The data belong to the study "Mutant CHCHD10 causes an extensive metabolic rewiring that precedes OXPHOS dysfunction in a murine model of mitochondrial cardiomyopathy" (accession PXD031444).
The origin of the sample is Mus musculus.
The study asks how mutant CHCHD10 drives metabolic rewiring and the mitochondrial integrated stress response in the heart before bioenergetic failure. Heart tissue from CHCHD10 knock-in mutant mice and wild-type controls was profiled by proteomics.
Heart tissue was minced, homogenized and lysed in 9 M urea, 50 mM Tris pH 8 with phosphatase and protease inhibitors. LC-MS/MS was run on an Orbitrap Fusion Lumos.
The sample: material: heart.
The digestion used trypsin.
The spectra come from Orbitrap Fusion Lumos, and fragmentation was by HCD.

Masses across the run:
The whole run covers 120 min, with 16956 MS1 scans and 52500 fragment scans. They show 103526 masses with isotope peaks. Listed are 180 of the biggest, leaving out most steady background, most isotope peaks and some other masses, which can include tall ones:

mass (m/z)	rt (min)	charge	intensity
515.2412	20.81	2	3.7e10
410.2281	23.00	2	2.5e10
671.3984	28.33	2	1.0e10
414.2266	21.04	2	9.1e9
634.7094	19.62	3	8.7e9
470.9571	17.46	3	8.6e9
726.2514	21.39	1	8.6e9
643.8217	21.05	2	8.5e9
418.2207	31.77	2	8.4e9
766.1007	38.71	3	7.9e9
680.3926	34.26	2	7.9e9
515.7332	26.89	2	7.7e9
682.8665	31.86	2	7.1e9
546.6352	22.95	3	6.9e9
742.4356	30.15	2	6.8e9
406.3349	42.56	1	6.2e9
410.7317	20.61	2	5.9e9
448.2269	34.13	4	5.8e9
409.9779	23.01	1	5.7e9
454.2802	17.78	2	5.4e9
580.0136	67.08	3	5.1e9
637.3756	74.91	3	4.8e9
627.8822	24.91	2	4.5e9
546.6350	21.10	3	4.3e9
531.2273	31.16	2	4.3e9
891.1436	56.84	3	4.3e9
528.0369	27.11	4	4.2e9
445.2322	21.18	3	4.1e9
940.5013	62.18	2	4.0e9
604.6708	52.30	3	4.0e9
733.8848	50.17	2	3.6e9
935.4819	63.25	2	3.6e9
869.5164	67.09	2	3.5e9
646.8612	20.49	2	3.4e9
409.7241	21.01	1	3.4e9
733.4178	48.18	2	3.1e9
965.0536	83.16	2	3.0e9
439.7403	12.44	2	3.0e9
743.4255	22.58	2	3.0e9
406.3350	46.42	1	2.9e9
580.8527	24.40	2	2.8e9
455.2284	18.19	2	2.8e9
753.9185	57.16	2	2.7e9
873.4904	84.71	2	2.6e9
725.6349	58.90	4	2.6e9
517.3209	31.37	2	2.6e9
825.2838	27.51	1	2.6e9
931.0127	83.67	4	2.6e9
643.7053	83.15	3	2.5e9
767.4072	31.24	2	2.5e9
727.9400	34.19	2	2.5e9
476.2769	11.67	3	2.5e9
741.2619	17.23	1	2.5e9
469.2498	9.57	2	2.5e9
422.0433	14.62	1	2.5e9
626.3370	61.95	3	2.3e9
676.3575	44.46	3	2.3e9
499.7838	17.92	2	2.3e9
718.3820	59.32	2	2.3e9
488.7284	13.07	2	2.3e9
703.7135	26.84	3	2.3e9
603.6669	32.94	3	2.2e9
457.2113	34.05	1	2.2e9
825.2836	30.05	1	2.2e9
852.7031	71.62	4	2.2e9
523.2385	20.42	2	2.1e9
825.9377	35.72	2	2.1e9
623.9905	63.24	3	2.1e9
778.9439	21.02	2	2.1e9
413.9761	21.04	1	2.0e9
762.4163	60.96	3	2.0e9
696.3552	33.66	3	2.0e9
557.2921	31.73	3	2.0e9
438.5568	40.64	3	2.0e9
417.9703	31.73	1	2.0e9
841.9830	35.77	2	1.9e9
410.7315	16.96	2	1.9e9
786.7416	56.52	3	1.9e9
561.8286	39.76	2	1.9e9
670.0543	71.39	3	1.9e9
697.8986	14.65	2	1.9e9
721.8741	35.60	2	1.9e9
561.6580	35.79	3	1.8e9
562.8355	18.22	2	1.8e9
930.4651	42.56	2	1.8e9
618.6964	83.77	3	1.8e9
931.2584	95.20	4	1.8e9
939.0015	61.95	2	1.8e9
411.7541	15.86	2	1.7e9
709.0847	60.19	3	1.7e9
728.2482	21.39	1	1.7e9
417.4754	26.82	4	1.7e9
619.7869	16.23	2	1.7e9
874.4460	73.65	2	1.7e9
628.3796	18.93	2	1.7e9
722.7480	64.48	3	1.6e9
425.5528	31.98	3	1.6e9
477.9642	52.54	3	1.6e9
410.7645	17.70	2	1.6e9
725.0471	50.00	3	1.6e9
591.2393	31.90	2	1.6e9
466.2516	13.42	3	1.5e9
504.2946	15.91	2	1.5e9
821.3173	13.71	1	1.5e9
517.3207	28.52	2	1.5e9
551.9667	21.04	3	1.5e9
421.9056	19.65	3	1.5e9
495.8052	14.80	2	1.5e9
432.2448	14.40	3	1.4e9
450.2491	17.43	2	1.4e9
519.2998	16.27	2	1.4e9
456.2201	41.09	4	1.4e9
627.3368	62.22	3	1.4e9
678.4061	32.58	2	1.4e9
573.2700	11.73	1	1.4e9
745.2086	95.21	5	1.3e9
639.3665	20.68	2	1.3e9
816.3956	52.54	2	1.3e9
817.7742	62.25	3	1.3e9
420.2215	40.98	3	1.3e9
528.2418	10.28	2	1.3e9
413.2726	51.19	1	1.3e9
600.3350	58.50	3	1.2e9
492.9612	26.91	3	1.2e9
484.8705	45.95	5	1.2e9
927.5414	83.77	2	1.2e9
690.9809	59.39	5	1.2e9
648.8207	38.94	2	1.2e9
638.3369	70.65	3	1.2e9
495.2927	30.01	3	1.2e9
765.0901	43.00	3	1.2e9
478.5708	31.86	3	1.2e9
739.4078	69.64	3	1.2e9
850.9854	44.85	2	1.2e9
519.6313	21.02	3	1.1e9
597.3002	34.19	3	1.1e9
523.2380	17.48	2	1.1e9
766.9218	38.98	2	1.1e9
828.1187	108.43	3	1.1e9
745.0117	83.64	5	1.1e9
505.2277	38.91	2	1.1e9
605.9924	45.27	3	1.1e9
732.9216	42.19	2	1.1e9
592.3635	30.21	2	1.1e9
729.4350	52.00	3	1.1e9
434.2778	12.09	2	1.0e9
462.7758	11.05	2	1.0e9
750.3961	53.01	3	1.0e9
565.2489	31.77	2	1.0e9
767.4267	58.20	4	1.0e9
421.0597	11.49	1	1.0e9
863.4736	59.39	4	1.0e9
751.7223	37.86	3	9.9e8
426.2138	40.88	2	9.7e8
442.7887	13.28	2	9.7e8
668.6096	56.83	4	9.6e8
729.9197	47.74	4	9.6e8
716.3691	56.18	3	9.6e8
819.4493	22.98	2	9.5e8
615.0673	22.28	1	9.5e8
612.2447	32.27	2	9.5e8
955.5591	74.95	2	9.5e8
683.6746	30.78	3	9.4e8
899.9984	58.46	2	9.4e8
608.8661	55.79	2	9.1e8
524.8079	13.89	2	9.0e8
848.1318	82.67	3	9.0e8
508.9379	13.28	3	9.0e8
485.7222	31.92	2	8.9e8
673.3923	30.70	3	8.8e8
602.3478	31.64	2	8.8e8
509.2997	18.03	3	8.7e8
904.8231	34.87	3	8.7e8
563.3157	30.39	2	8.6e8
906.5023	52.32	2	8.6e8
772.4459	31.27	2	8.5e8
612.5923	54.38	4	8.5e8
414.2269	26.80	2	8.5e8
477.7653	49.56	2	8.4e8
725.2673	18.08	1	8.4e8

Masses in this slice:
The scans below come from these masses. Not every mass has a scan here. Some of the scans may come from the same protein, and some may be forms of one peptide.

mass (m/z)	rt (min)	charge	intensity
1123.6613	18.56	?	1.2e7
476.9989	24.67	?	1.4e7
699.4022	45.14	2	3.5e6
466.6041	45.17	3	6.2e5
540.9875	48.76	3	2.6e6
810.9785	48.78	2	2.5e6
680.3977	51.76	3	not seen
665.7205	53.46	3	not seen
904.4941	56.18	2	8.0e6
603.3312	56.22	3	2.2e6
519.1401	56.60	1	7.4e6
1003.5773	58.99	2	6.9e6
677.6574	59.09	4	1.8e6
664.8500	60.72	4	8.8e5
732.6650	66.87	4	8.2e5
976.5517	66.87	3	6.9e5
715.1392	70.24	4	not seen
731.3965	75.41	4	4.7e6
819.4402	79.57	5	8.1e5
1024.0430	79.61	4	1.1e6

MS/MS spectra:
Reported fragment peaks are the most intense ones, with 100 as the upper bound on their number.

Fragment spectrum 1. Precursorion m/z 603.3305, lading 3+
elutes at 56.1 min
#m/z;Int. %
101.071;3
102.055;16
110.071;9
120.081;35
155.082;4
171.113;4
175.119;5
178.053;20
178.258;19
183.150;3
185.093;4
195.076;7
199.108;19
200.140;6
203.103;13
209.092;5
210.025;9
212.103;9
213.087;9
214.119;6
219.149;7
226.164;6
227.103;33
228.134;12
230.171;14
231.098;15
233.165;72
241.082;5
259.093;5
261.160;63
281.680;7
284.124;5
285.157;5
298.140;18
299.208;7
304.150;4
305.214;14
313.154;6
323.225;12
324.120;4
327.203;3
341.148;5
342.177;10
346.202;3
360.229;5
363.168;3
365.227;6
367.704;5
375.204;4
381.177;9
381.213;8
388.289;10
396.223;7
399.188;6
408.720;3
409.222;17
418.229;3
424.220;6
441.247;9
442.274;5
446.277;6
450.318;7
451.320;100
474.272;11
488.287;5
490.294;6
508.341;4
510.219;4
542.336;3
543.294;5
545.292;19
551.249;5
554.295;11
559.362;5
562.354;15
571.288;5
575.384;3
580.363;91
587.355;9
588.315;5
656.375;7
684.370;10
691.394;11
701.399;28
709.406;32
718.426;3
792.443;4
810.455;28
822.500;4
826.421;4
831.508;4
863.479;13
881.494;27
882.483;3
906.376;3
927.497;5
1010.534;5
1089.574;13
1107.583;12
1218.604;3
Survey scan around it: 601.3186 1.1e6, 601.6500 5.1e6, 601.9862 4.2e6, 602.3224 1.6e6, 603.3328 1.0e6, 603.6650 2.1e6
Fragment ions: {"y1": 451.320, "y1^2+": 226.164, "y2": 580.363, "y3": 709.406, "y4": 810.455, "y5": 881.494, "y5^2+": 441.247, "y6": 1010.534, "y7": 1107.583, "y7^2+": 554.295, "b2": 261.160, "b3": 360.229, "b5": 474.272, "b6": 587.355, "b7": 701.399, "b9": 927.497, "y2-H2O": 562.354, "y2-H2O^2+": 281.680, "y3-H2O": 691.394, "y3-H2O^2+": 346.202, "y4-H2O": 792.443, "y5-H2O": 863.479, "y7-H2O": 1089.574, "y7-H2O^2+": 545.292, "b7-NH3": 684.370, "a2": 233.165, "a5": 446.277, "a6": 559.362, "internal-GL": 171.113, "internal-PE-CO": 199.108, "internal-LN-CO": 200.140, "internal-TE-CO": 203.103, "internal-PE-H2O": 209.092, "internal-NP": 212.103, "internal-TE-H2O": 213.087, "internal-VGG": 214.119, "internal-PE": 227.103, "internal-LN": 228.134, "internal-TE": 231.098, "internal-EE-H2O": 241.082, "internal-EE": 259.093, "internal-GLN": 285.157, "internal-PEA": 298.140, "internal-VGGL": 327.203, "internal-NPE": 341.148, "internal-GGLN": 342.177, "internal-PEAT": 399.188, "imm(E)": 102.055, "imm(F)": 120.081, "intact tag": 305.214}
Proposed peptides:
- IFVGGLNPEATEEK[TMTpro]: 99%
Protein: Heterogeneous nuclear ribonucleoprotein A/B (Hnrnpab, Q99020)

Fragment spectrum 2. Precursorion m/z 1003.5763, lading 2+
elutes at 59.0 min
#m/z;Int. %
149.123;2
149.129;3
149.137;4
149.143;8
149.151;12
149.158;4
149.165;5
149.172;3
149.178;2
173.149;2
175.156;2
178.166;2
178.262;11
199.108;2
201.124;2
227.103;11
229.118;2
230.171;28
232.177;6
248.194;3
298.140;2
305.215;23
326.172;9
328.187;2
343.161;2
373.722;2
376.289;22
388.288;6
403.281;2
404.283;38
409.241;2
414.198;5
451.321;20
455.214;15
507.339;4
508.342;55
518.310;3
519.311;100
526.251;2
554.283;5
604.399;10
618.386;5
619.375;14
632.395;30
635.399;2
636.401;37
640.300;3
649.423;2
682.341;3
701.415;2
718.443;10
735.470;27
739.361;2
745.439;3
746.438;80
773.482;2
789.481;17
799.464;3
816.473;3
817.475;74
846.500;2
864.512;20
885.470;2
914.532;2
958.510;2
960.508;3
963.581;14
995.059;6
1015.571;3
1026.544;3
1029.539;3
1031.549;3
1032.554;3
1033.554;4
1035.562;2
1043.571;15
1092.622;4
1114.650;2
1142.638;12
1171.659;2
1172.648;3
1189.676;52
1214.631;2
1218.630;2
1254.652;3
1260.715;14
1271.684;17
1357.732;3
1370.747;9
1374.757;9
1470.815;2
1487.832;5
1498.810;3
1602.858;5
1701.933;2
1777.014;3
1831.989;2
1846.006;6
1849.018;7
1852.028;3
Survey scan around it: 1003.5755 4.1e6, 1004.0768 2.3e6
Fragment ions: {"y1": 451.321, "y2": 508.342, "y3": 636.401, "y4": 735.470, "y5": 864.512, "y6": 963.581, "y7": 1092.622, "y8": 1189.676, "y9": 1260.715, "y10": 1374.757, "y11": 1487.832, "y12": 1602.858, "b1": 404.283, "b2": 519.311, "b3": 632.395, "b4": 746.438, "b5": 817.475, "b6": 914.532, "b7": 1043.571, "b8": 1142.638, "b9": 1271.684, "b10": 1370.747, "b11": 1498.810, "y3-H2O": 618.386, "y3-NH3": 619.375, "y4-NH3": 718.443, "y5-H2O": 846.500, "y8-H2O": 1171.659, "y8-NH3": 1172.648, "y10-NH3": 1357.732, "y11-NH3": 1470.815, "b5-H2O": 799.464, "b7-NH3": 1026.544, "b9-NH3": 1254.652, "a1": 376.289, "a3": 604.399, "a5": 789.481, "a7": 1015.571, "a8": 1114.650, "precursor-NH3^2+": 995.059, "internal-PE-CO": 199.108, "internal-DI-CO": 201.124, "internal-PE": 227.103, "internal-DI": 229.118, "internal-APE": 298.140, "internal-PEV": 326.172, "internal-VEV": 328.187, "internal-DIN": 343.161, "internal-DINA": 414.198, "internal-PEVE": 455.214, "internal-PEVEV": 554.283, "internal-PEVEVQ": 682.341, "intact tag": 305.215}
Proposed peptides:
- [TMTpro]-VDINAPEVEVQGK[TMTpro]: 99%
Protein: AHNAK nucleoprotein (Ahnak, E9Q616)

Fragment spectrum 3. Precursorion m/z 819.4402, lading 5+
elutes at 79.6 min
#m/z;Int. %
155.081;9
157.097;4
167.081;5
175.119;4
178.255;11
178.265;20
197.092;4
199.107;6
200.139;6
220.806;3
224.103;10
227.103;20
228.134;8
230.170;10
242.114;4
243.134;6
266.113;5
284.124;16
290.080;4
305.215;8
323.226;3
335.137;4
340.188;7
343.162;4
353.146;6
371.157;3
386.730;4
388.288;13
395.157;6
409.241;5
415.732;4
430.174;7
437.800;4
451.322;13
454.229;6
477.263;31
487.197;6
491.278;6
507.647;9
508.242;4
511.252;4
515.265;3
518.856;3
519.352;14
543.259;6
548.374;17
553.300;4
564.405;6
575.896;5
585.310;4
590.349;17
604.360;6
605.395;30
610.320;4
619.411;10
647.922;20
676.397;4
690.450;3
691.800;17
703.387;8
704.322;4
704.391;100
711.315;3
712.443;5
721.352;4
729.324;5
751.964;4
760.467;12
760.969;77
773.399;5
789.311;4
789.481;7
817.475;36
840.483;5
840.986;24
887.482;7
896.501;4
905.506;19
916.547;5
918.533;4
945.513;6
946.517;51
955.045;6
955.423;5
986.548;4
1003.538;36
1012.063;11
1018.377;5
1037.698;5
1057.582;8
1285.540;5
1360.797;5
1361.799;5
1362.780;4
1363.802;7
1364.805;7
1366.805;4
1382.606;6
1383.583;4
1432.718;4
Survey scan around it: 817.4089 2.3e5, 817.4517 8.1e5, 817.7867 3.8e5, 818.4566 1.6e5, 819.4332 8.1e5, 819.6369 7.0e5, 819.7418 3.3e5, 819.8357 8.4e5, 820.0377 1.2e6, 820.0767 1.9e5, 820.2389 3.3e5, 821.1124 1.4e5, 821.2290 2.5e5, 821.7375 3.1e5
Fragment ions: {"y1": 451.322, "y2": 548.374, "y3": 605.395, "y4": 1037.698, "y4^2+": 519.352, "y5^2+": 575.896, "y6^2+": 619.411, "y7^2+": 647.922, "y8^2+": 712.443, "y9^2+": 760.969, "y9^3+": 507.647, "y10^2+": 840.986, "y11^2+": 905.506, "y12^2+": 955.045, "y13^2+": 1012.063, "b2": 477.263, "b3": 590.349, "b4": 704.391, "b5": 817.475, "b6": 946.517, "b7": 1003.538, "b11": 1432.718, "y9-H2O^2+": 751.964, "y11-H2O^2+": 896.501, "a4": 676.397, "a5": 789.481, "internal-GP": 155.081, "internal-PE-CO": 199.107, "internal-IN-CO": 200.139, "internal-GPS-H2O": 224.103, "internal-PE": 227.103, "internal-IN": 228.134, "internal-GPS": 242.114, "internal-IE": 243.134, "internal-EGP-H2O": 266.113, "internal-EGP": 284.124, "internal-EC[Carbamidomethyl]": 290.080, "internal-PEL": 340.188, "internal-DIN": 343.162, "internal-EGPS": 371.157, "internal-PSMN": 430.174, "internal-PELN": 454.229, "internal-PSMNI": 543.259, "internal-PELNV": 553.300, "internal-GSLK[TMTpro]": 690.450, "internal-PEGSLK[TMTpro]": 916.547, "intact tag": 305.215}
Proposed peptides:
- [TMTpro]-GDINIEGPSMNIEGPELNVEC[Carbamidomethyl]PEGSLK[TMTpro]GPK[TMTpro]: 90%
Protein: AHNAK nucleoprotein (Ahnak, E9Q616)

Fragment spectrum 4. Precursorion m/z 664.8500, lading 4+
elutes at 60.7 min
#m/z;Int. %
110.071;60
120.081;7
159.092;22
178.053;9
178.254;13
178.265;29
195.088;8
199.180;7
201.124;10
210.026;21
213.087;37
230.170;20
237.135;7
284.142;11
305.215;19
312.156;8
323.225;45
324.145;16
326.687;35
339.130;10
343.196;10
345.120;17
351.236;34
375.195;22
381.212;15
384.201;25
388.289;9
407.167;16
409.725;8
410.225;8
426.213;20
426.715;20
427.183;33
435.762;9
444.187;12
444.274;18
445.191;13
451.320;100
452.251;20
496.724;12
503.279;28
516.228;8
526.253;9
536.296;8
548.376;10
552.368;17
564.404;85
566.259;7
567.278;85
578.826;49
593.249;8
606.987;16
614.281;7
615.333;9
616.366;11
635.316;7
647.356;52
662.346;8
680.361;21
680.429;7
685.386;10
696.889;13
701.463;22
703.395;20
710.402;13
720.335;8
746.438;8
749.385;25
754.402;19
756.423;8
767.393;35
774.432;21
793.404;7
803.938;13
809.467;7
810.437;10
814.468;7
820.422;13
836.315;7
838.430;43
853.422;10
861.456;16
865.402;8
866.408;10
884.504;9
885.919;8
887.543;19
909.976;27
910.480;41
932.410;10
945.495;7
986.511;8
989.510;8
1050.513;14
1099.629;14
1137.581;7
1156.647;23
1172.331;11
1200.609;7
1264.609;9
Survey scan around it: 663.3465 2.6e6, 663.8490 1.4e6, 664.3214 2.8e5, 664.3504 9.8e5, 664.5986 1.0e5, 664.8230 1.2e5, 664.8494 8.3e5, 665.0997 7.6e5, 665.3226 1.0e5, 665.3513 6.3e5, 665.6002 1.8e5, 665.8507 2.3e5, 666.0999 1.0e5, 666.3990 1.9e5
Fragment ions: {"y1": 451.320, "y2": 564.404, "y3": 701.463, "y3^2+": 351.236, "y4": 887.543, "y4^2+": 444.274, "y6": 1099.629, "y7": 1156.647, "y7^2+": 578.826, "y8^2+": 647.356, "y9^2+": 696.889, "y10^2+": 754.402, "y11^2+": 803.938, "y11^3+": 536.296, "y12^2+": 861.456, "y13^2+": 909.976, "y13^3+": 606.987, "y14^2+": 945.495, "b1": 452.251, "b2": 567.278, "b3": 680.361, "b4": 767.393, "b5": 838.430, "b7": 1050.513, "b9": 1264.609, "y4-NH3^2+": 435.762, "b2-CH4SO": 503.279, "b3-CH4SO": 616.366, "b3-H2O": 662.346, "b4-CH4SO": 703.395, "b4-H2O": 749.385, "b5-CH4SO": 774.432, "b5-H2O": 820.422, "b7-CH4SO": 986.511, "b9-CH4SO": 1200.609, "a5": 810.437, "internal-HG": 195.088, "internal-IS": 201.124, "internal-PD": 213.087, "internal-VH": 237.135, "internal-PDV": 312.156, "internal-WH": 324.145, "internal-HGPD": 407.167, "internal-PDVD": 427.183, "internal-PDVDV": 526.253, "imm(H)": 110.071, "imm(W)": 159.092, "intact tag": 305.215, "y13^2+ iso1": 910.480}
Proposed peptides:
- [TMTpro]-M[Oxidation]DISAPDVDVHGPDWHLK[TMTpro]: 99%
Protein: AHNAK nucleoprotein (Ahnak, E9Q616)

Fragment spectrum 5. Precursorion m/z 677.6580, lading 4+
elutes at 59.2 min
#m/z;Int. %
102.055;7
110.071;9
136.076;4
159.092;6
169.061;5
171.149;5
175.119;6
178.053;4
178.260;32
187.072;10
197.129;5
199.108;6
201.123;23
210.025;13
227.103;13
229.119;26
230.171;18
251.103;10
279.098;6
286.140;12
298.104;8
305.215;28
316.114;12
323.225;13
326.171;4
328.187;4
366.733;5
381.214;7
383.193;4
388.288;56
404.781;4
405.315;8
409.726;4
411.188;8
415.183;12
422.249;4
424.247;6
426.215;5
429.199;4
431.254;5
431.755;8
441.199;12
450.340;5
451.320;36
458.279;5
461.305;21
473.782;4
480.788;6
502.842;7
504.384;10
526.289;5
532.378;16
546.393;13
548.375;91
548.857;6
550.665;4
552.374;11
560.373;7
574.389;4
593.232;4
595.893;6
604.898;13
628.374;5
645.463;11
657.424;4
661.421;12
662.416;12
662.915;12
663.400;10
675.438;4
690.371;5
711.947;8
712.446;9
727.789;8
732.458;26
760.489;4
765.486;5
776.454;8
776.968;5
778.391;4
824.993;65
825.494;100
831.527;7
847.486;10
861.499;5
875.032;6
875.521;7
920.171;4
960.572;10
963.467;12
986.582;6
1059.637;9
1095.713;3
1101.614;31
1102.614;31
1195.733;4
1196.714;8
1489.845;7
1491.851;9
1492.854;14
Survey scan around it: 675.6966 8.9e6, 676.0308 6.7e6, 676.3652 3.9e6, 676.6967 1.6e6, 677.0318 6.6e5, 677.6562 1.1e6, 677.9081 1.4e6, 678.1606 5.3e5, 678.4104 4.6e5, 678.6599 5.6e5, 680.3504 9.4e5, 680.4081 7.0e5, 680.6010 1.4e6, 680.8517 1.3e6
Fragment ions: {"y1": 451.320, "y2": 548.375, "y3": 663.400, "y4": 1095.713, "y5^2+": 604.898, "y6^2+": 662.416, "y7^2+": 711.947, "y9^2+": 824.993, "b2": 229.119, "b3": 286.140, "b4": 415.183, "b6": 960.572, "b6^2+": 480.788, "b7": 1059.637, "y5-H2O^2+": 595.893, "a2": 201.123, "internal-EGE-H2O": 298.104, "internal-EGE": 316.114, "internal-VPE": 326.171, "internal-VDI": 328.187, "internal-EGEI": 429.199, "internal-PEVD": 441.199, "internal-IK[TMTpro]V": 645.463, "internal-EIK[TMTpro]-H2O": 657.424, "internal-DIK[TMTpro]": 661.421, "internal-EIK[TMTpro]": 675.438, "internal-GEIK[TMTpro]": 732.458, "internal-VDIK[TMTpro]": 760.489, "internal-DIK[TMTpro]D": 776.454, "internal-PEVDIK[TMTpro]": 986.582, "imm(E)": 102.055, "intact tag": 305.215, "y6^2+ iso1": 662.915, "y7^2+ iso1": 712.446, "y9^2+ iso1": 825.494}
Proposed peptides:
- VEGEIK[TMTpro]VPEVDIK[TMTpro]DPK[TMTpro]: 98%
Protein: AHNAK nucleoprotein (Ahnak, E9Q616)

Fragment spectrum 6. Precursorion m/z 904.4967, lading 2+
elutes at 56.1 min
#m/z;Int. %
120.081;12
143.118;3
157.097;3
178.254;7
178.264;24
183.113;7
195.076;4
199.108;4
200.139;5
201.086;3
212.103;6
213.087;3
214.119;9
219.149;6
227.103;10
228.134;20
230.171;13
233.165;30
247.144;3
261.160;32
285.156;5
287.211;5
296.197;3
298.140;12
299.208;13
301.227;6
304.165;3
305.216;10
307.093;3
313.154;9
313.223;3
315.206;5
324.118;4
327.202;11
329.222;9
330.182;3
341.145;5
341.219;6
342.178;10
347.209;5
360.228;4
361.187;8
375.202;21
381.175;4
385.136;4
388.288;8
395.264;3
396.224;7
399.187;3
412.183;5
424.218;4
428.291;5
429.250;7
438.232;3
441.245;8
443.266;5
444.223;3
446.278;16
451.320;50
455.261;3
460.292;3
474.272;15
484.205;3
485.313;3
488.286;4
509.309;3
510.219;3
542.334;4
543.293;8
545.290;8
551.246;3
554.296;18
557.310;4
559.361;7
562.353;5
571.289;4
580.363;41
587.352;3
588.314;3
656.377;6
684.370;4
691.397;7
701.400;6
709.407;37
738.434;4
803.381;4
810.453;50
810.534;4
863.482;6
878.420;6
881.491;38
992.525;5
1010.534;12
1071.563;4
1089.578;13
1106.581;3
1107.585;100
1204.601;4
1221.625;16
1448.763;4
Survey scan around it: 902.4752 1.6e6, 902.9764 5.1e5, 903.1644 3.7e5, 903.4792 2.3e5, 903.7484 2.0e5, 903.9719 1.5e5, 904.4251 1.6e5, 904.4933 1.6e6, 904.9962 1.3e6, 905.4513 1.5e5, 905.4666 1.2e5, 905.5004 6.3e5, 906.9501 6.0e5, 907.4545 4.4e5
Same neutral mass as scan 1, in a different charge state and at about the same time. Shared peaks include scan 1's y1, y2, y3, y4, y5, y6, y7 and y7^2+.
Fragment ions: {"y1": 451.320, "y2": 580.363, "y3": 709.407, "y4": 810.453, "y5": 881.491, "y6": 1010.534, "y7": 1107.585, "y7^2+": 554.296, "y8": 1221.625, "y11": 1448.763, "b2": 261.160, "b3": 360.228, "b5": 474.272, "b6": 587.352, "b7": 701.400, "y2-H2O": 562.353, "y3-H2O": 691.397, "y5-H2O": 863.482, "y6-H2O": 992.525, "y7-H2O": 1089.578, "y7-H2O^2+": 545.290, "y8-NH3": 1204.601, "b7-NH3": 684.370, "a2": 233.165, "a5": 446.278, "a6": 559.361, "internal-VG": 157.097, "internal-PE-CO": 199.108, "internal-LN-CO": 200.139, "internal-EA": 201.086, "internal-NP": 212.103, "internal-VGG": 214.119, "internal-FV-CO": 219.149, "internal-PE": 227.103, "internal-LN": 228.134, "internal-FV": 247.144, "internal-GLN": 285.156, "internal-PEA": 298.140, "internal-FVG": 304.165, "internal-VGGL": 327.202, "internal-NPE": 341.145, "internal-GGLN": 342.178, "internal-FVGG": 361.187, "internal-PEAT": 399.187, "internal-NPEA": 412.183, "imm(F)": 120.081, "intact tag": 305.216}
Proposed peptides:
- IFVGGLNPEATEEK[TMTpro]: 99%
Protein: Heterogeneous nuclear ribonucleoprotein A/B (Hnrnpab, Q99020)

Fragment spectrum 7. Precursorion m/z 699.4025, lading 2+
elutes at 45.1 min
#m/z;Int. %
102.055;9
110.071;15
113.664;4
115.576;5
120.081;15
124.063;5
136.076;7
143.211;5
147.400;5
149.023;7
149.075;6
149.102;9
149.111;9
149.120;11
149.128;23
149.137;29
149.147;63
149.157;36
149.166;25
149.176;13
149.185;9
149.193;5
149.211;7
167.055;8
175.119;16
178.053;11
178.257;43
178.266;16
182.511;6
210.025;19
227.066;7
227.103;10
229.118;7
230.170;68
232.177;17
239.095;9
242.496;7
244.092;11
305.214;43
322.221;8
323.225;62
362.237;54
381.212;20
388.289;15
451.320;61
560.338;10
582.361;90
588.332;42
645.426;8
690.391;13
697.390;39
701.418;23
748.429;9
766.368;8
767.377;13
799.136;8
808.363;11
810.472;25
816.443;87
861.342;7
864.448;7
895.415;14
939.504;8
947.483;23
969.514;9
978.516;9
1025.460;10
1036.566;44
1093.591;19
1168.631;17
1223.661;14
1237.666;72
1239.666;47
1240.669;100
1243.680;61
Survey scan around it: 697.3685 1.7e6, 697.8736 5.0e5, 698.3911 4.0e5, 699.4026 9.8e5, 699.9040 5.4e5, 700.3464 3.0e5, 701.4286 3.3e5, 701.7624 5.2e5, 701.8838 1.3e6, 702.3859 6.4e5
Fragment ions: {"y1": 451.320, "y2": 582.361, "y3": 697.390, "y4": 810.472, "y6": 1036.566, "b1": 362.237, "b3": 588.332, "b4": 701.418, "b5": 816.443, "b6": 947.483, "a3": 560.338, "precursor-H2O^2+": 690.391, "imm(E)": 102.055, "intact tag": 305.214}
Proposed peptides:
- [TMTpro]-GPEIDMK[TMTpro]: 99%
Protein: AHNAK nucleoprotein (Ahnak, E9Q616)

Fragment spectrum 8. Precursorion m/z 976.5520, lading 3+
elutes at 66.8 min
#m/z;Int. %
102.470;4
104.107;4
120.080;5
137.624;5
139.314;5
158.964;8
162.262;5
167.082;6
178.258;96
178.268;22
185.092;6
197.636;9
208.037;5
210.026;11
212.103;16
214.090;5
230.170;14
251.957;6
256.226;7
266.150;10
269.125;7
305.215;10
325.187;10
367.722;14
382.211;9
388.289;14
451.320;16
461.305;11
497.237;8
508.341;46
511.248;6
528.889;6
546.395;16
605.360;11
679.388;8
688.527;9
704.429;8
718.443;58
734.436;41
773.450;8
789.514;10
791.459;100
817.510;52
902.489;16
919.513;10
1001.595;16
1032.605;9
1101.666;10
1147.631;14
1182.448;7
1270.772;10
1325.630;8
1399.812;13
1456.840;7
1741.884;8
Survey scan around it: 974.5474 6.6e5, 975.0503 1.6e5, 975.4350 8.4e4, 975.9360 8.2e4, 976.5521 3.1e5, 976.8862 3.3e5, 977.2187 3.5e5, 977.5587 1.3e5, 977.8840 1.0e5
Fragment ions: {"y1": 451.320, "y2": 508.341, "y4": 734.436, "y4^2+": 367.722, "y5": 791.459, "y6": 919.513, "y7": 1032.605, "y8": 1147.631, "b2": 546.395, "b4": 718.443, "b5": 817.510, "b7": 1001.595, "b10": 1270.772, "b11": 1399.812, "b12": 1456.840, "y5-H2O": 773.450, "y6-NH3": 902.489, "a5": 789.514, "internal-PS-H2O": 167.082, "internal-PS": 185.092, "internal-PN": 212.103, "internal-GPN": 269.125, "internal-PNI": 325.187, "internal-GPNI": 382.211, "internal-K[TMTpro]GD": 605.360, "internal-K[TMTpro]GDV": 704.429, "intact tag": 305.215}
Proposed peptides:
- IK[TMTpro]GDVPSVGLEGPNIDLQGPEGK[TMTpro]: 99%
Protein: AHNAK nucleoprotein (Ahnak, E9Q616)

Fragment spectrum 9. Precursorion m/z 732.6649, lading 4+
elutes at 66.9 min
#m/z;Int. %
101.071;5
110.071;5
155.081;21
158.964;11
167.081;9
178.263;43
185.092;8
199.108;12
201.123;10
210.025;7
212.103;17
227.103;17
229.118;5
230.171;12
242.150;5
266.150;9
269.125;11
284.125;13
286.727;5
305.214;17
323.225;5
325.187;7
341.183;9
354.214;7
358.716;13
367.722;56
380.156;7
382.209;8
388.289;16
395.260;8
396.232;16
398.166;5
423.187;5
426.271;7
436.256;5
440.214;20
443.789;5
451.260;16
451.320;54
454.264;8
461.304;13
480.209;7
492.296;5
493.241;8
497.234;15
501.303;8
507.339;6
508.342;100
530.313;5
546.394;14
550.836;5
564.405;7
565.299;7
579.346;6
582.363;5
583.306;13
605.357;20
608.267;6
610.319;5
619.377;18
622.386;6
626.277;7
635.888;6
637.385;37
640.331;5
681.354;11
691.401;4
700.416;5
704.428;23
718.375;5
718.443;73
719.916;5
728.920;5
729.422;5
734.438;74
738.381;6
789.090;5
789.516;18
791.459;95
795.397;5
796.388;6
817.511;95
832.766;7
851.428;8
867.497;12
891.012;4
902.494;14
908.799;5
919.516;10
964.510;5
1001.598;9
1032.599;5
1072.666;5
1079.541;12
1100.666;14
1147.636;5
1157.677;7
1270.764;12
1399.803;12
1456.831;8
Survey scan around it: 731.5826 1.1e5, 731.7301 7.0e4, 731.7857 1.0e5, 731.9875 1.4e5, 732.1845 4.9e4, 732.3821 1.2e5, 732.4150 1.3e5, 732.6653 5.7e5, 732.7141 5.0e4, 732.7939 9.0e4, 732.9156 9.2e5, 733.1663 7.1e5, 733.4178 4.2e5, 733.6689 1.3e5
The same neutral mass as scan 8, at another charge and at about the same time. Shared peaks include that scan's y1, y2, y4, y4^2+, y5, y6, y7 and y8.
Fragment ions: {"y1": 451.320, "y2": 508.342, "y3": 637.385, "y4": 734.438, "y4^2+": 367.722, "y5": 791.459, "y5^2+": 396.232, "y6": 919.516, "y7": 1032.599, "y8": 1147.636, "b2": 546.394, "b4": 718.443, "b5": 817.511, "b7": 1001.598, "b7^2+": 501.303, "b8": 1100.666, "b8^2+": 550.836, "b9": 1157.677, "b9^2+": 579.346, "b10": 1270.764, "b10^2+": 635.888, "b11": 1399.803, "b11^2+": 700.416, "b12": 1456.831, "b12^2+": 728.920, "b15^2+": 891.012, "y3-H2O": 619.377, "y4-H2O^2+": 358.716, "y6-NH3": 902.494, "y6-H2O^2+": 451.260, "b7-H2O^2+": 492.296, "b11-H2O^2+": 691.401, "b12-H2O^2+": 719.916, "a5": 789.516, "a8": 1072.666, "internal-GP": 155.081, "internal-PS-H2O": 167.081, "internal-PS": 185.092, "internal-PE-CO": 199.108, "internal-ID-CO": 201.123, "internal-PN": 212.103, "internal-PE": 227.103, "internal-ID": 229.118, "internal-LQ": 242.150, "internal-GPN": 269.125, "internal-EGP": 284.125, "internal-PNI": 325.187, "internal-PSVG": 341.183, "internal-GPNI": 382.209, "internal-EGPN": 398.166, "internal-PNID": 440.214, "internal-PSVGL": 454.264, "internal-PSVGLE": 583.306, "internal-K[TMTpro]GD": 605.357, "internal-PNIDLQ": 681.354, "internal-K[TMTpro]GDV": 704.428, "imm(Q)": 101.071, "intact tag": 305.214, "b12^2+ iso1": 729.422}
Proposed peptides:
- IK[TMTpro]GDVPSVGLEGPNIDLQGPEGK[TMTpro]: 99%
Protein: AHNAK nucleoprotein (Ahnak, E9Q616)

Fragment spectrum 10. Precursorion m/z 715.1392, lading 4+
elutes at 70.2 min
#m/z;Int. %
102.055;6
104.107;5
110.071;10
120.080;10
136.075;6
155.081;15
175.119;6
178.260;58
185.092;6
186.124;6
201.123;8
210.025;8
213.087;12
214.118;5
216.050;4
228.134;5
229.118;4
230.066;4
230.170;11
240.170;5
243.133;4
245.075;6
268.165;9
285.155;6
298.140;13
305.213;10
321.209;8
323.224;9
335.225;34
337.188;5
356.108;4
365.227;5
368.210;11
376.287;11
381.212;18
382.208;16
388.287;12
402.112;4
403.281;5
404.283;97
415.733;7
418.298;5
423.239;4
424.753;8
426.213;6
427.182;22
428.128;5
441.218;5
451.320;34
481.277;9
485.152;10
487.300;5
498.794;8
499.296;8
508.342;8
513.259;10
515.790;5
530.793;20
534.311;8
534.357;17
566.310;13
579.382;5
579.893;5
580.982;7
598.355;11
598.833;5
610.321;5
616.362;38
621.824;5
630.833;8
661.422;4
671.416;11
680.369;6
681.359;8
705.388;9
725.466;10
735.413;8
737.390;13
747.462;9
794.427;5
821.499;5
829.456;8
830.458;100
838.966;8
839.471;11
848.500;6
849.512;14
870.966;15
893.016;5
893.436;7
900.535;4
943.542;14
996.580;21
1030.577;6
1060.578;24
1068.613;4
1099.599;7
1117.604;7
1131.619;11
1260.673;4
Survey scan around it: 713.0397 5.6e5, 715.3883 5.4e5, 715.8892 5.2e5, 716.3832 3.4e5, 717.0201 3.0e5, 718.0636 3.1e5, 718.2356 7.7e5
Fragment ions: {"y1": 451.320, "y2": 598.355, "y3": 735.413, "y3^2+": 368.210, "y4": 848.500, "y4^2+": 424.753, "y6": 1060.578, "y6^2+": 530.793, "y7": 1131.619, "y7^2+": 566.310, "y8^2+": 630.833, "y9^2+": 680.369, "y10^2+": 737.390, "y13^2+": 870.966, "y13^3+": 580.982, "b1": 404.283, "b3": 616.362, "b5": 830.458, "b6": 943.542, "b7": 1030.577, "b8": 1117.604, "y2-CH4SO": 534.357, "y3-CH4SO": 671.416, "y6-CH4SO": 996.580, "y6-CH4SO^2+": 498.794, "y7-CH4SO^2+": 534.311, "y8-CH4SO^2+": 598.833, "y8-H2O^2+": 621.824, "y10-CH4SO^2+": 705.388, "y13-CH4SO^2+": 838.966, "b8-H2O": 1099.599, "a1": 376.287, "internal-PG": 155.081, "internal-SP": 185.092, "internal-NV-CO": 186.124, "internal-IS": 201.123, "internal-PD": 213.087, "internal-NV": 214.118, "internal-IN": 228.134, "internal-DI": 229.118, "internal-PGI": 268.165, "internal-GIN": 285.155, "internal-EAP": 298.140, "internal-PGIN": 382.208, "internal-PDVD": 427.182, "internal-PGINV": 481.277, "internal-PGINVE": 610.321, "imm(E)": 102.055, "imm(H)": 110.071, "intact tag": 305.213, "y6-CH4SO^2+ iso1": 499.296, "y13-CH4SO^2+ iso1": 839.471}
Proposed peptides:
- [TMTpro]-VPDVDISSPGINVEAPDIHM[Oxidation]K[TMTpro]: 99%
Protein: AHNAK nucleoprotein (Ahnak, E9Q616)

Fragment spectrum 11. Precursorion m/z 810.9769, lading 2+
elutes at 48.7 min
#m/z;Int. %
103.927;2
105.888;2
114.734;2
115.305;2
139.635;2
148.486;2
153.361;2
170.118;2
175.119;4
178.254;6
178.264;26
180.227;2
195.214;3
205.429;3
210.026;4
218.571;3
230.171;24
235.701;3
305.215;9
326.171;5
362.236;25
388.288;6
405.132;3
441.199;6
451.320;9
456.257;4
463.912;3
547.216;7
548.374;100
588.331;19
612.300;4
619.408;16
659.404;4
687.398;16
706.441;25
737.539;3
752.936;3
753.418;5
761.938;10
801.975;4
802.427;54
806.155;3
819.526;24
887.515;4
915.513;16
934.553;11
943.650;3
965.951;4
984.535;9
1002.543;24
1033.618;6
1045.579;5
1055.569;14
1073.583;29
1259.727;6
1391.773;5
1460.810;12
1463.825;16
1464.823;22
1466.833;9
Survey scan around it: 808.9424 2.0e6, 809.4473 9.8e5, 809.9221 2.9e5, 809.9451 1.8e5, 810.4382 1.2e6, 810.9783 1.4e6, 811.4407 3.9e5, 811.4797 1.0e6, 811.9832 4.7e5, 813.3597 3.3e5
Fragment ions: {"y1": 451.320, "y2": 548.374, "y3": 619.408, "y4": 706.441, "y5": 819.526, "y6": 934.553, "y7": 1033.618, "y9": 1259.727, "b1": 362.236, "b3": 588.331, "b4": 687.398, "b5": 802.427, "b6": 915.513, "b7": 1002.543, "b8": 1073.583, "b7-H2O": 984.535, "b8-H2O": 1055.569, "a4": 659.404, "a6": 887.515, "a8": 1045.579, "precursor-H2O^2+": 801.975, "internal-PEV": 326.171, "internal-PEVD": 441.199, "intact tag": 305.215}
Proposed peptides:
- [TMTpro]-GPEVDISAPK[TMTpro]: 99%
Protein: AHNAK nucleoprotein (Ahnak, E9Q616)

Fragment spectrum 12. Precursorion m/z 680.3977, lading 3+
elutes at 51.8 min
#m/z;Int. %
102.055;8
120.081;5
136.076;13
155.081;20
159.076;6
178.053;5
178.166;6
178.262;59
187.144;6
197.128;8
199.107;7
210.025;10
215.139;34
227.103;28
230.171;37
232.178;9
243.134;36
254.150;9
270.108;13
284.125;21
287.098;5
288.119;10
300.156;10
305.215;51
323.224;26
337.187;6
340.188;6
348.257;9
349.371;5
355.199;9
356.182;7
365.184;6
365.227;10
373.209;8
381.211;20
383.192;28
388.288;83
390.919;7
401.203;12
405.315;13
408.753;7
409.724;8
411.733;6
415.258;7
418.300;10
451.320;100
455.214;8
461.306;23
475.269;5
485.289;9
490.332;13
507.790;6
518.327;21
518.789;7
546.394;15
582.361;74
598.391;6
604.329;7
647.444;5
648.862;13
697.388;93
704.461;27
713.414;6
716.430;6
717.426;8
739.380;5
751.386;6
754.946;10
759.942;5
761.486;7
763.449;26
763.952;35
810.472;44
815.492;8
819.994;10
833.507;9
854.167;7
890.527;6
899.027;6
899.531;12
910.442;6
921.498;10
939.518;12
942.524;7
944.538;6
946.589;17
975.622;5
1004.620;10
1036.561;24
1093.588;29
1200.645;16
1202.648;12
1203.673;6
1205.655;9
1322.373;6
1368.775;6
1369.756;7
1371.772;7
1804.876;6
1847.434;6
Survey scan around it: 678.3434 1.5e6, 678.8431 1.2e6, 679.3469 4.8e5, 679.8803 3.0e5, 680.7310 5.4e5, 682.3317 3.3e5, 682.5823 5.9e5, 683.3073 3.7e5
Compared with scan 7, this peptide measures about 641.38 Da heavier. The peaks in common include scan 7's y1, y2, y3, y4 and y6.
Fragment ions: {"y1": 451.320, "y2": 582.361, "y3": 697.388, "y4": 810.472, "y5": 939.518, "y6": 1036.561, "y6^2+": 518.789, "y7": 1093.588, "y8^2+": 763.449, "y9^2+": 819.994, "y11^2+": 899.027, "b2": 243.134, "b3": 300.156, "b4": 401.203, "b6": 946.589, "y5-H2O": 921.498, "b4-H2O": 383.192, "a2": 215.139, "a4": 373.209, "internal-EGT-H2O": 270.108, "internal-GPE": 284.125, "internal-EGT": 288.119, "internal-PEI": 340.188, "internal-PEID": 455.214, "internal-TLK[TMTpro]": 647.444, "internal-GTLK[TMTpro]": 704.461, "internal-K[TMTpro]GPE": 716.430, "imm(E)": 102.055, "intact tag": 305.215, "y8^2+ iso1": 763.952, "y11^2+ iso1": 899.531}
Proposed peptides:
- IEGTLK[TMTpro]GPEIDMK[TMTpro]: 99%
Protein: AHNAK nucleoprotein (Ahnak, E9Q616)

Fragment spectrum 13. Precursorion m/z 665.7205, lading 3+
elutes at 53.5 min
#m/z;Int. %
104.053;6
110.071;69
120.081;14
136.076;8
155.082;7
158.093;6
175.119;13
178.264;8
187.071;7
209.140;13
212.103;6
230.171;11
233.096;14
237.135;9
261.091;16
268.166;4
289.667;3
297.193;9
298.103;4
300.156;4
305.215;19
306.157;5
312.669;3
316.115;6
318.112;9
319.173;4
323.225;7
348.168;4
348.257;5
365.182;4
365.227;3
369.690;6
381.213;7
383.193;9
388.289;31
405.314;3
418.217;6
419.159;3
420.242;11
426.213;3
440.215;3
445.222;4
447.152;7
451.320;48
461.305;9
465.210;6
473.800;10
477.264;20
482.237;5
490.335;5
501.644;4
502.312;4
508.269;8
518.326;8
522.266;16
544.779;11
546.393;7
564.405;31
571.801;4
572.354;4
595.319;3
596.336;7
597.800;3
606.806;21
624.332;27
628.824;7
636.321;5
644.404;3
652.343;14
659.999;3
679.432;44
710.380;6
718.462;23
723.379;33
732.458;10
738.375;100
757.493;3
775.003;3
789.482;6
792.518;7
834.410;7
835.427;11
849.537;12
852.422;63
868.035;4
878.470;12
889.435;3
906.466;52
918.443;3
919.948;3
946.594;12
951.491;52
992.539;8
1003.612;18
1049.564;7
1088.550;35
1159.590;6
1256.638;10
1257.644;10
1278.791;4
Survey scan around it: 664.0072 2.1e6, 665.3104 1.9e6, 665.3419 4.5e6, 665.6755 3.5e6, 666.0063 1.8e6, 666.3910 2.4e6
Fragment ions: {"y1": 451.320, "y2": 564.405, "y3": 679.432, "y4": 792.518, "y5": 849.537, "y6": 946.594, "y6^2+": 473.800, "y7": 1003.612, "y7^2+": 502.312, "y8^2+": 718.462, "y9^2+": 775.003, "y11^2+": 868.035, "b2": 261.091, "b3": 318.112, "b4": 447.152, "b6": 992.539, "b7": 1049.564, "y2-H2O": 546.393, "a2": 233.096, "a4": 419.159, "internal-GPG": 212.103, "internal-PGI": 268.166, "internal-EGE-H2O": 298.103, "internal-GEL": 300.156, "internal-EGE": 316.115, "internal-PGID": 383.193, "internal-K[TMTpro]GPG": 644.404, "internal-GELK[TMTpro]": 732.458, "imm(M)": 104.053, "intact tag": 305.215}
Proposed peptides:
- MEGELK[TMTpro]GPGIDIK[TMTpro]: 99%
Protein: AHNAK nucleoprotein (Ahnak, E9Q616)

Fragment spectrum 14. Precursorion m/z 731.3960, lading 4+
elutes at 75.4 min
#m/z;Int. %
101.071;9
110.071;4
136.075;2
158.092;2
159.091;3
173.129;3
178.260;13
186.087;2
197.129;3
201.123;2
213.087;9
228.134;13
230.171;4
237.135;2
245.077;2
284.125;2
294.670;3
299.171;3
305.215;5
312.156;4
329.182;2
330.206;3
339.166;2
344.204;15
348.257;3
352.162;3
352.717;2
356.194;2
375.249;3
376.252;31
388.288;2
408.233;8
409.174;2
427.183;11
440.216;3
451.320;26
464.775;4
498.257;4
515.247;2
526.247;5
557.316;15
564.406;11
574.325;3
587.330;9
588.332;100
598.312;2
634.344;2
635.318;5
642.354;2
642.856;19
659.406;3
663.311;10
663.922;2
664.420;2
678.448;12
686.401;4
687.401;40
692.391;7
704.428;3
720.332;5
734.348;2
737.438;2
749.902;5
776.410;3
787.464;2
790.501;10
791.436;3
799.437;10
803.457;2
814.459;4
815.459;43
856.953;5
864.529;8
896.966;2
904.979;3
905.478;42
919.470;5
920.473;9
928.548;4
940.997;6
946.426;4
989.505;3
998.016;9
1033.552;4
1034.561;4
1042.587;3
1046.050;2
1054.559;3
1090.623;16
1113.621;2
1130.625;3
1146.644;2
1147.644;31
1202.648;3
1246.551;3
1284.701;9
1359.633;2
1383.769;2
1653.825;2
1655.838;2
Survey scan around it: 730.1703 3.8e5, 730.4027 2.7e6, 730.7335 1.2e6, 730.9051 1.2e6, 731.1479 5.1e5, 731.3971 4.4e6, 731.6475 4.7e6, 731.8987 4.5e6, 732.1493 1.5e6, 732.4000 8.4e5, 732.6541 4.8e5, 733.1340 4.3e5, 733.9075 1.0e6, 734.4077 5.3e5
Fragment ions: {"y1": 451.320, "y2": 564.406, "y3": 678.448, "y4": 864.529, "y6": 1090.623, "y7": 1147.644, "y7^2+": 574.325, "y8": 1284.701, "y8^2+": 642.856, "y9": 1383.769, "y9^2+": 692.391, "y10^2+": 749.902, "y11^2+": 799.437, "y12^2+": 856.953, "y13^2+": 905.478, "y14^2+": 940.997, "y15^2+": 998.016, "y16^2+": 1054.559, "b1": 376.252, "b3": 588.332, "b4": 687.401, "b5": 815.459, "b6": 928.548, "b7": 1042.587, "b8": 1113.621, "y7-NH3": 1130.625, "y8-NH3^2+": 634.344, "y13-NH3^2+": 896.966, "y15-NH3^2+": 989.505, "y16-NH3^2+": 1046.050, "a1": 348.257, "a4": 659.406, "a5": 787.464, "internal-NA-CO": 158.092, "internal-NA": 186.087, "internal-PD": 213.087, "internal-VQ": 228.134, "internal-VH": 237.135, "internal-APD": 284.125, "internal-LNA": 299.171, "internal-PDV": 312.156, "internal-DVH": 352.162, "internal-QLN": 356.194, "internal-PDVD": 427.183, "internal-PDVQ": 440.216, "internal-PDVDVH": 663.311, "imm(Q)": 101.071, "imm(H)": 110.071, "imm(W)": 159.091, "intact tag": 305.215}
Proposed peptides:
- [TMTpro]-APDVQLNAPDVDVHGPEWNLK[TMTpro]: 99%
Protein: AHNAK nucleoprotein (Ahnak, E9Q616)

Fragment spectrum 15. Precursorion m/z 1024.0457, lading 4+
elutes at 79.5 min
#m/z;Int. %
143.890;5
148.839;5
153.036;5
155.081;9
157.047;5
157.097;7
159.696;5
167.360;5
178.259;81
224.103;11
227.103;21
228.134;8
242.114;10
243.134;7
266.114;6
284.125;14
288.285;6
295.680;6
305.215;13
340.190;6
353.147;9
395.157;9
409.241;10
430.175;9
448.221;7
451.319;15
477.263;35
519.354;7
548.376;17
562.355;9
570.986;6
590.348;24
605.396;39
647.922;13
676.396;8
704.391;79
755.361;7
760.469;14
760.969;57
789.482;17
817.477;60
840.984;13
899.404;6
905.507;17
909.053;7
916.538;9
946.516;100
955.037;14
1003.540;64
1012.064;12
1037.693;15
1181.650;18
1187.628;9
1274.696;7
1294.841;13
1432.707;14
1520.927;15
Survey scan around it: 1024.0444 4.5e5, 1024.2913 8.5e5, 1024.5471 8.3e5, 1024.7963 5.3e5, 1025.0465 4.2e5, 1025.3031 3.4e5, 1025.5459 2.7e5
Same neutral mass as scan 3, at another charge and at about the same time. Recurring here: that scan's y4, y4^2+, y7^2+, y9^2+, y10^2+, y11^2+, y12^2+ and y13^2+.
Fragment ions: {"y1": 451.319, "y2": 548.376, "y3": 605.396, "y4": 1037.693, "y4^2+": 519.354, "y7": 1294.841, "y7^2+": 647.922, "y9": 1520.927, "y9^2+": 760.969, "y10^2+": 840.984, "y11^2+": 905.507, "y12^2+": 955.037, "y13^2+": 1012.064, "y16^2+": 1181.650, "y18^2+": 1274.696, "b2": 477.263, "b3": 590.348, "b4": 704.391, "b5": 817.477, "b6": 946.516, "b7": 1003.540, "b9": 1187.628, "b11": 1432.707, "a3": 562.355, "a4": 676.396, "a5": 789.482, "internal-GP": 155.081, "internal-GPS-H2O": 224.103, "internal-PE": 227.103, "internal-IN": 228.134, "internal-GPS": 242.114, "internal-IE": 243.134, "internal-EGP-H2O": 266.114, "internal-EGP": 284.125, "internal-PEL": 340.190, "internal-PSMN": 430.175, "internal-PEGSLK[TMTpro]": 916.538, "intact tag": 305.215}
Proposed peptides:
- [TMTpro]-GDINIEGPSMNIEGPELNVEC[Carbamidomethyl]PEGSLK[TMTpro]GPK[TMTpro]: 99%
Protein: AHNAK nucleoprotein (Ahnak, E9Q616)

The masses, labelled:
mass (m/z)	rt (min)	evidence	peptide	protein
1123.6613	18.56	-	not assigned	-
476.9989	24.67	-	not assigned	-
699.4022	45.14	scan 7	[TMTpro]-GPEIDMK[TMTpro]	Ahnak
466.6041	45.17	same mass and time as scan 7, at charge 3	[TMTpro]-GPEIDMK[TMTpro]	Ahnak
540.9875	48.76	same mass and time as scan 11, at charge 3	[TMTpro]-GPEVDISAPK[TMTpro]	Ahnak
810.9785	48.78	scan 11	[TMTpro]-GPEVDISAPK[TMTpro]	Ahnak
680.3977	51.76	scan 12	IEGTLK[TMTpro]GPEIDMK[TMTpro]	Ahnak
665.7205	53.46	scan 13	MEGELK[TMTpro]GPGIDIK[TMTpro]	Ahnak
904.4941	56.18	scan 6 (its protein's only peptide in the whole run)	IFVGGLNPEATEEK[TMTpro]	Hnrnpab (rests on one peptide)
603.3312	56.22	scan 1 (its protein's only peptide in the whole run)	IFVGGLNPEATEEK[TMTpro]	Hnrnpab (rests on one peptide)
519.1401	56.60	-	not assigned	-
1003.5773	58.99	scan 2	[TMTpro]-VDINAPEVEVQGK[TMTpro]	Ahnak
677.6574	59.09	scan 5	VEGEIK[TMTpro]VPEVDIK[TMTpro]DPK[TMTpro]	Ahnak
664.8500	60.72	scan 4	[TMTpro]-M[Oxidation]DISAPDVDVHGPDWHLK[TMTpro]	Ahnak
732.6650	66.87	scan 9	IK[TMTpro]GDVPSVGLEGPNIDLQGPEGK[TMTpro]	Ahnak
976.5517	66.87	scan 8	IK[TMTpro]GDVPSVGLEGPNIDLQGPEGK[TMTpro]	Ahnak
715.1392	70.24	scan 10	[TMTpro]-VPDVDISSPGINVEAPDIHM[Oxidation]K[TMTpro]	Ahnak
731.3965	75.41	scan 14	[TMTpro]-APDVQLNAPDVDVHGPEWNLK[TMTpro]	Ahnak
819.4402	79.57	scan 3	[TMTpro]-GDINIEGPSMNIEGPELNVEC[Carbamidomethyl]PEGSLK[TMTpro]GPK[TMTpro]	Ahnak
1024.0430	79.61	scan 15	[TMTpro]-GDINIEGPSMNIEGPELNVEC[Carbamidomethyl]PEGSLK[TMTpro]GPK[TMTpro]	Ahnak

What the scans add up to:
- Scans 2, 3, 4, 5, 7, 8, 9, 10, 11, 12, 13, 14 and 15: 11 peptides of AHNAK nucleoprotein (Ahnak, E9Q616). These scans cover residues 3059-3068, 3113-3125, 3181-3201, 3229-3258, 3552-3567, 3948-3965, 4188-4200, 4652-4664, 4899-4919 and 4988-5010 of its 5656 residues.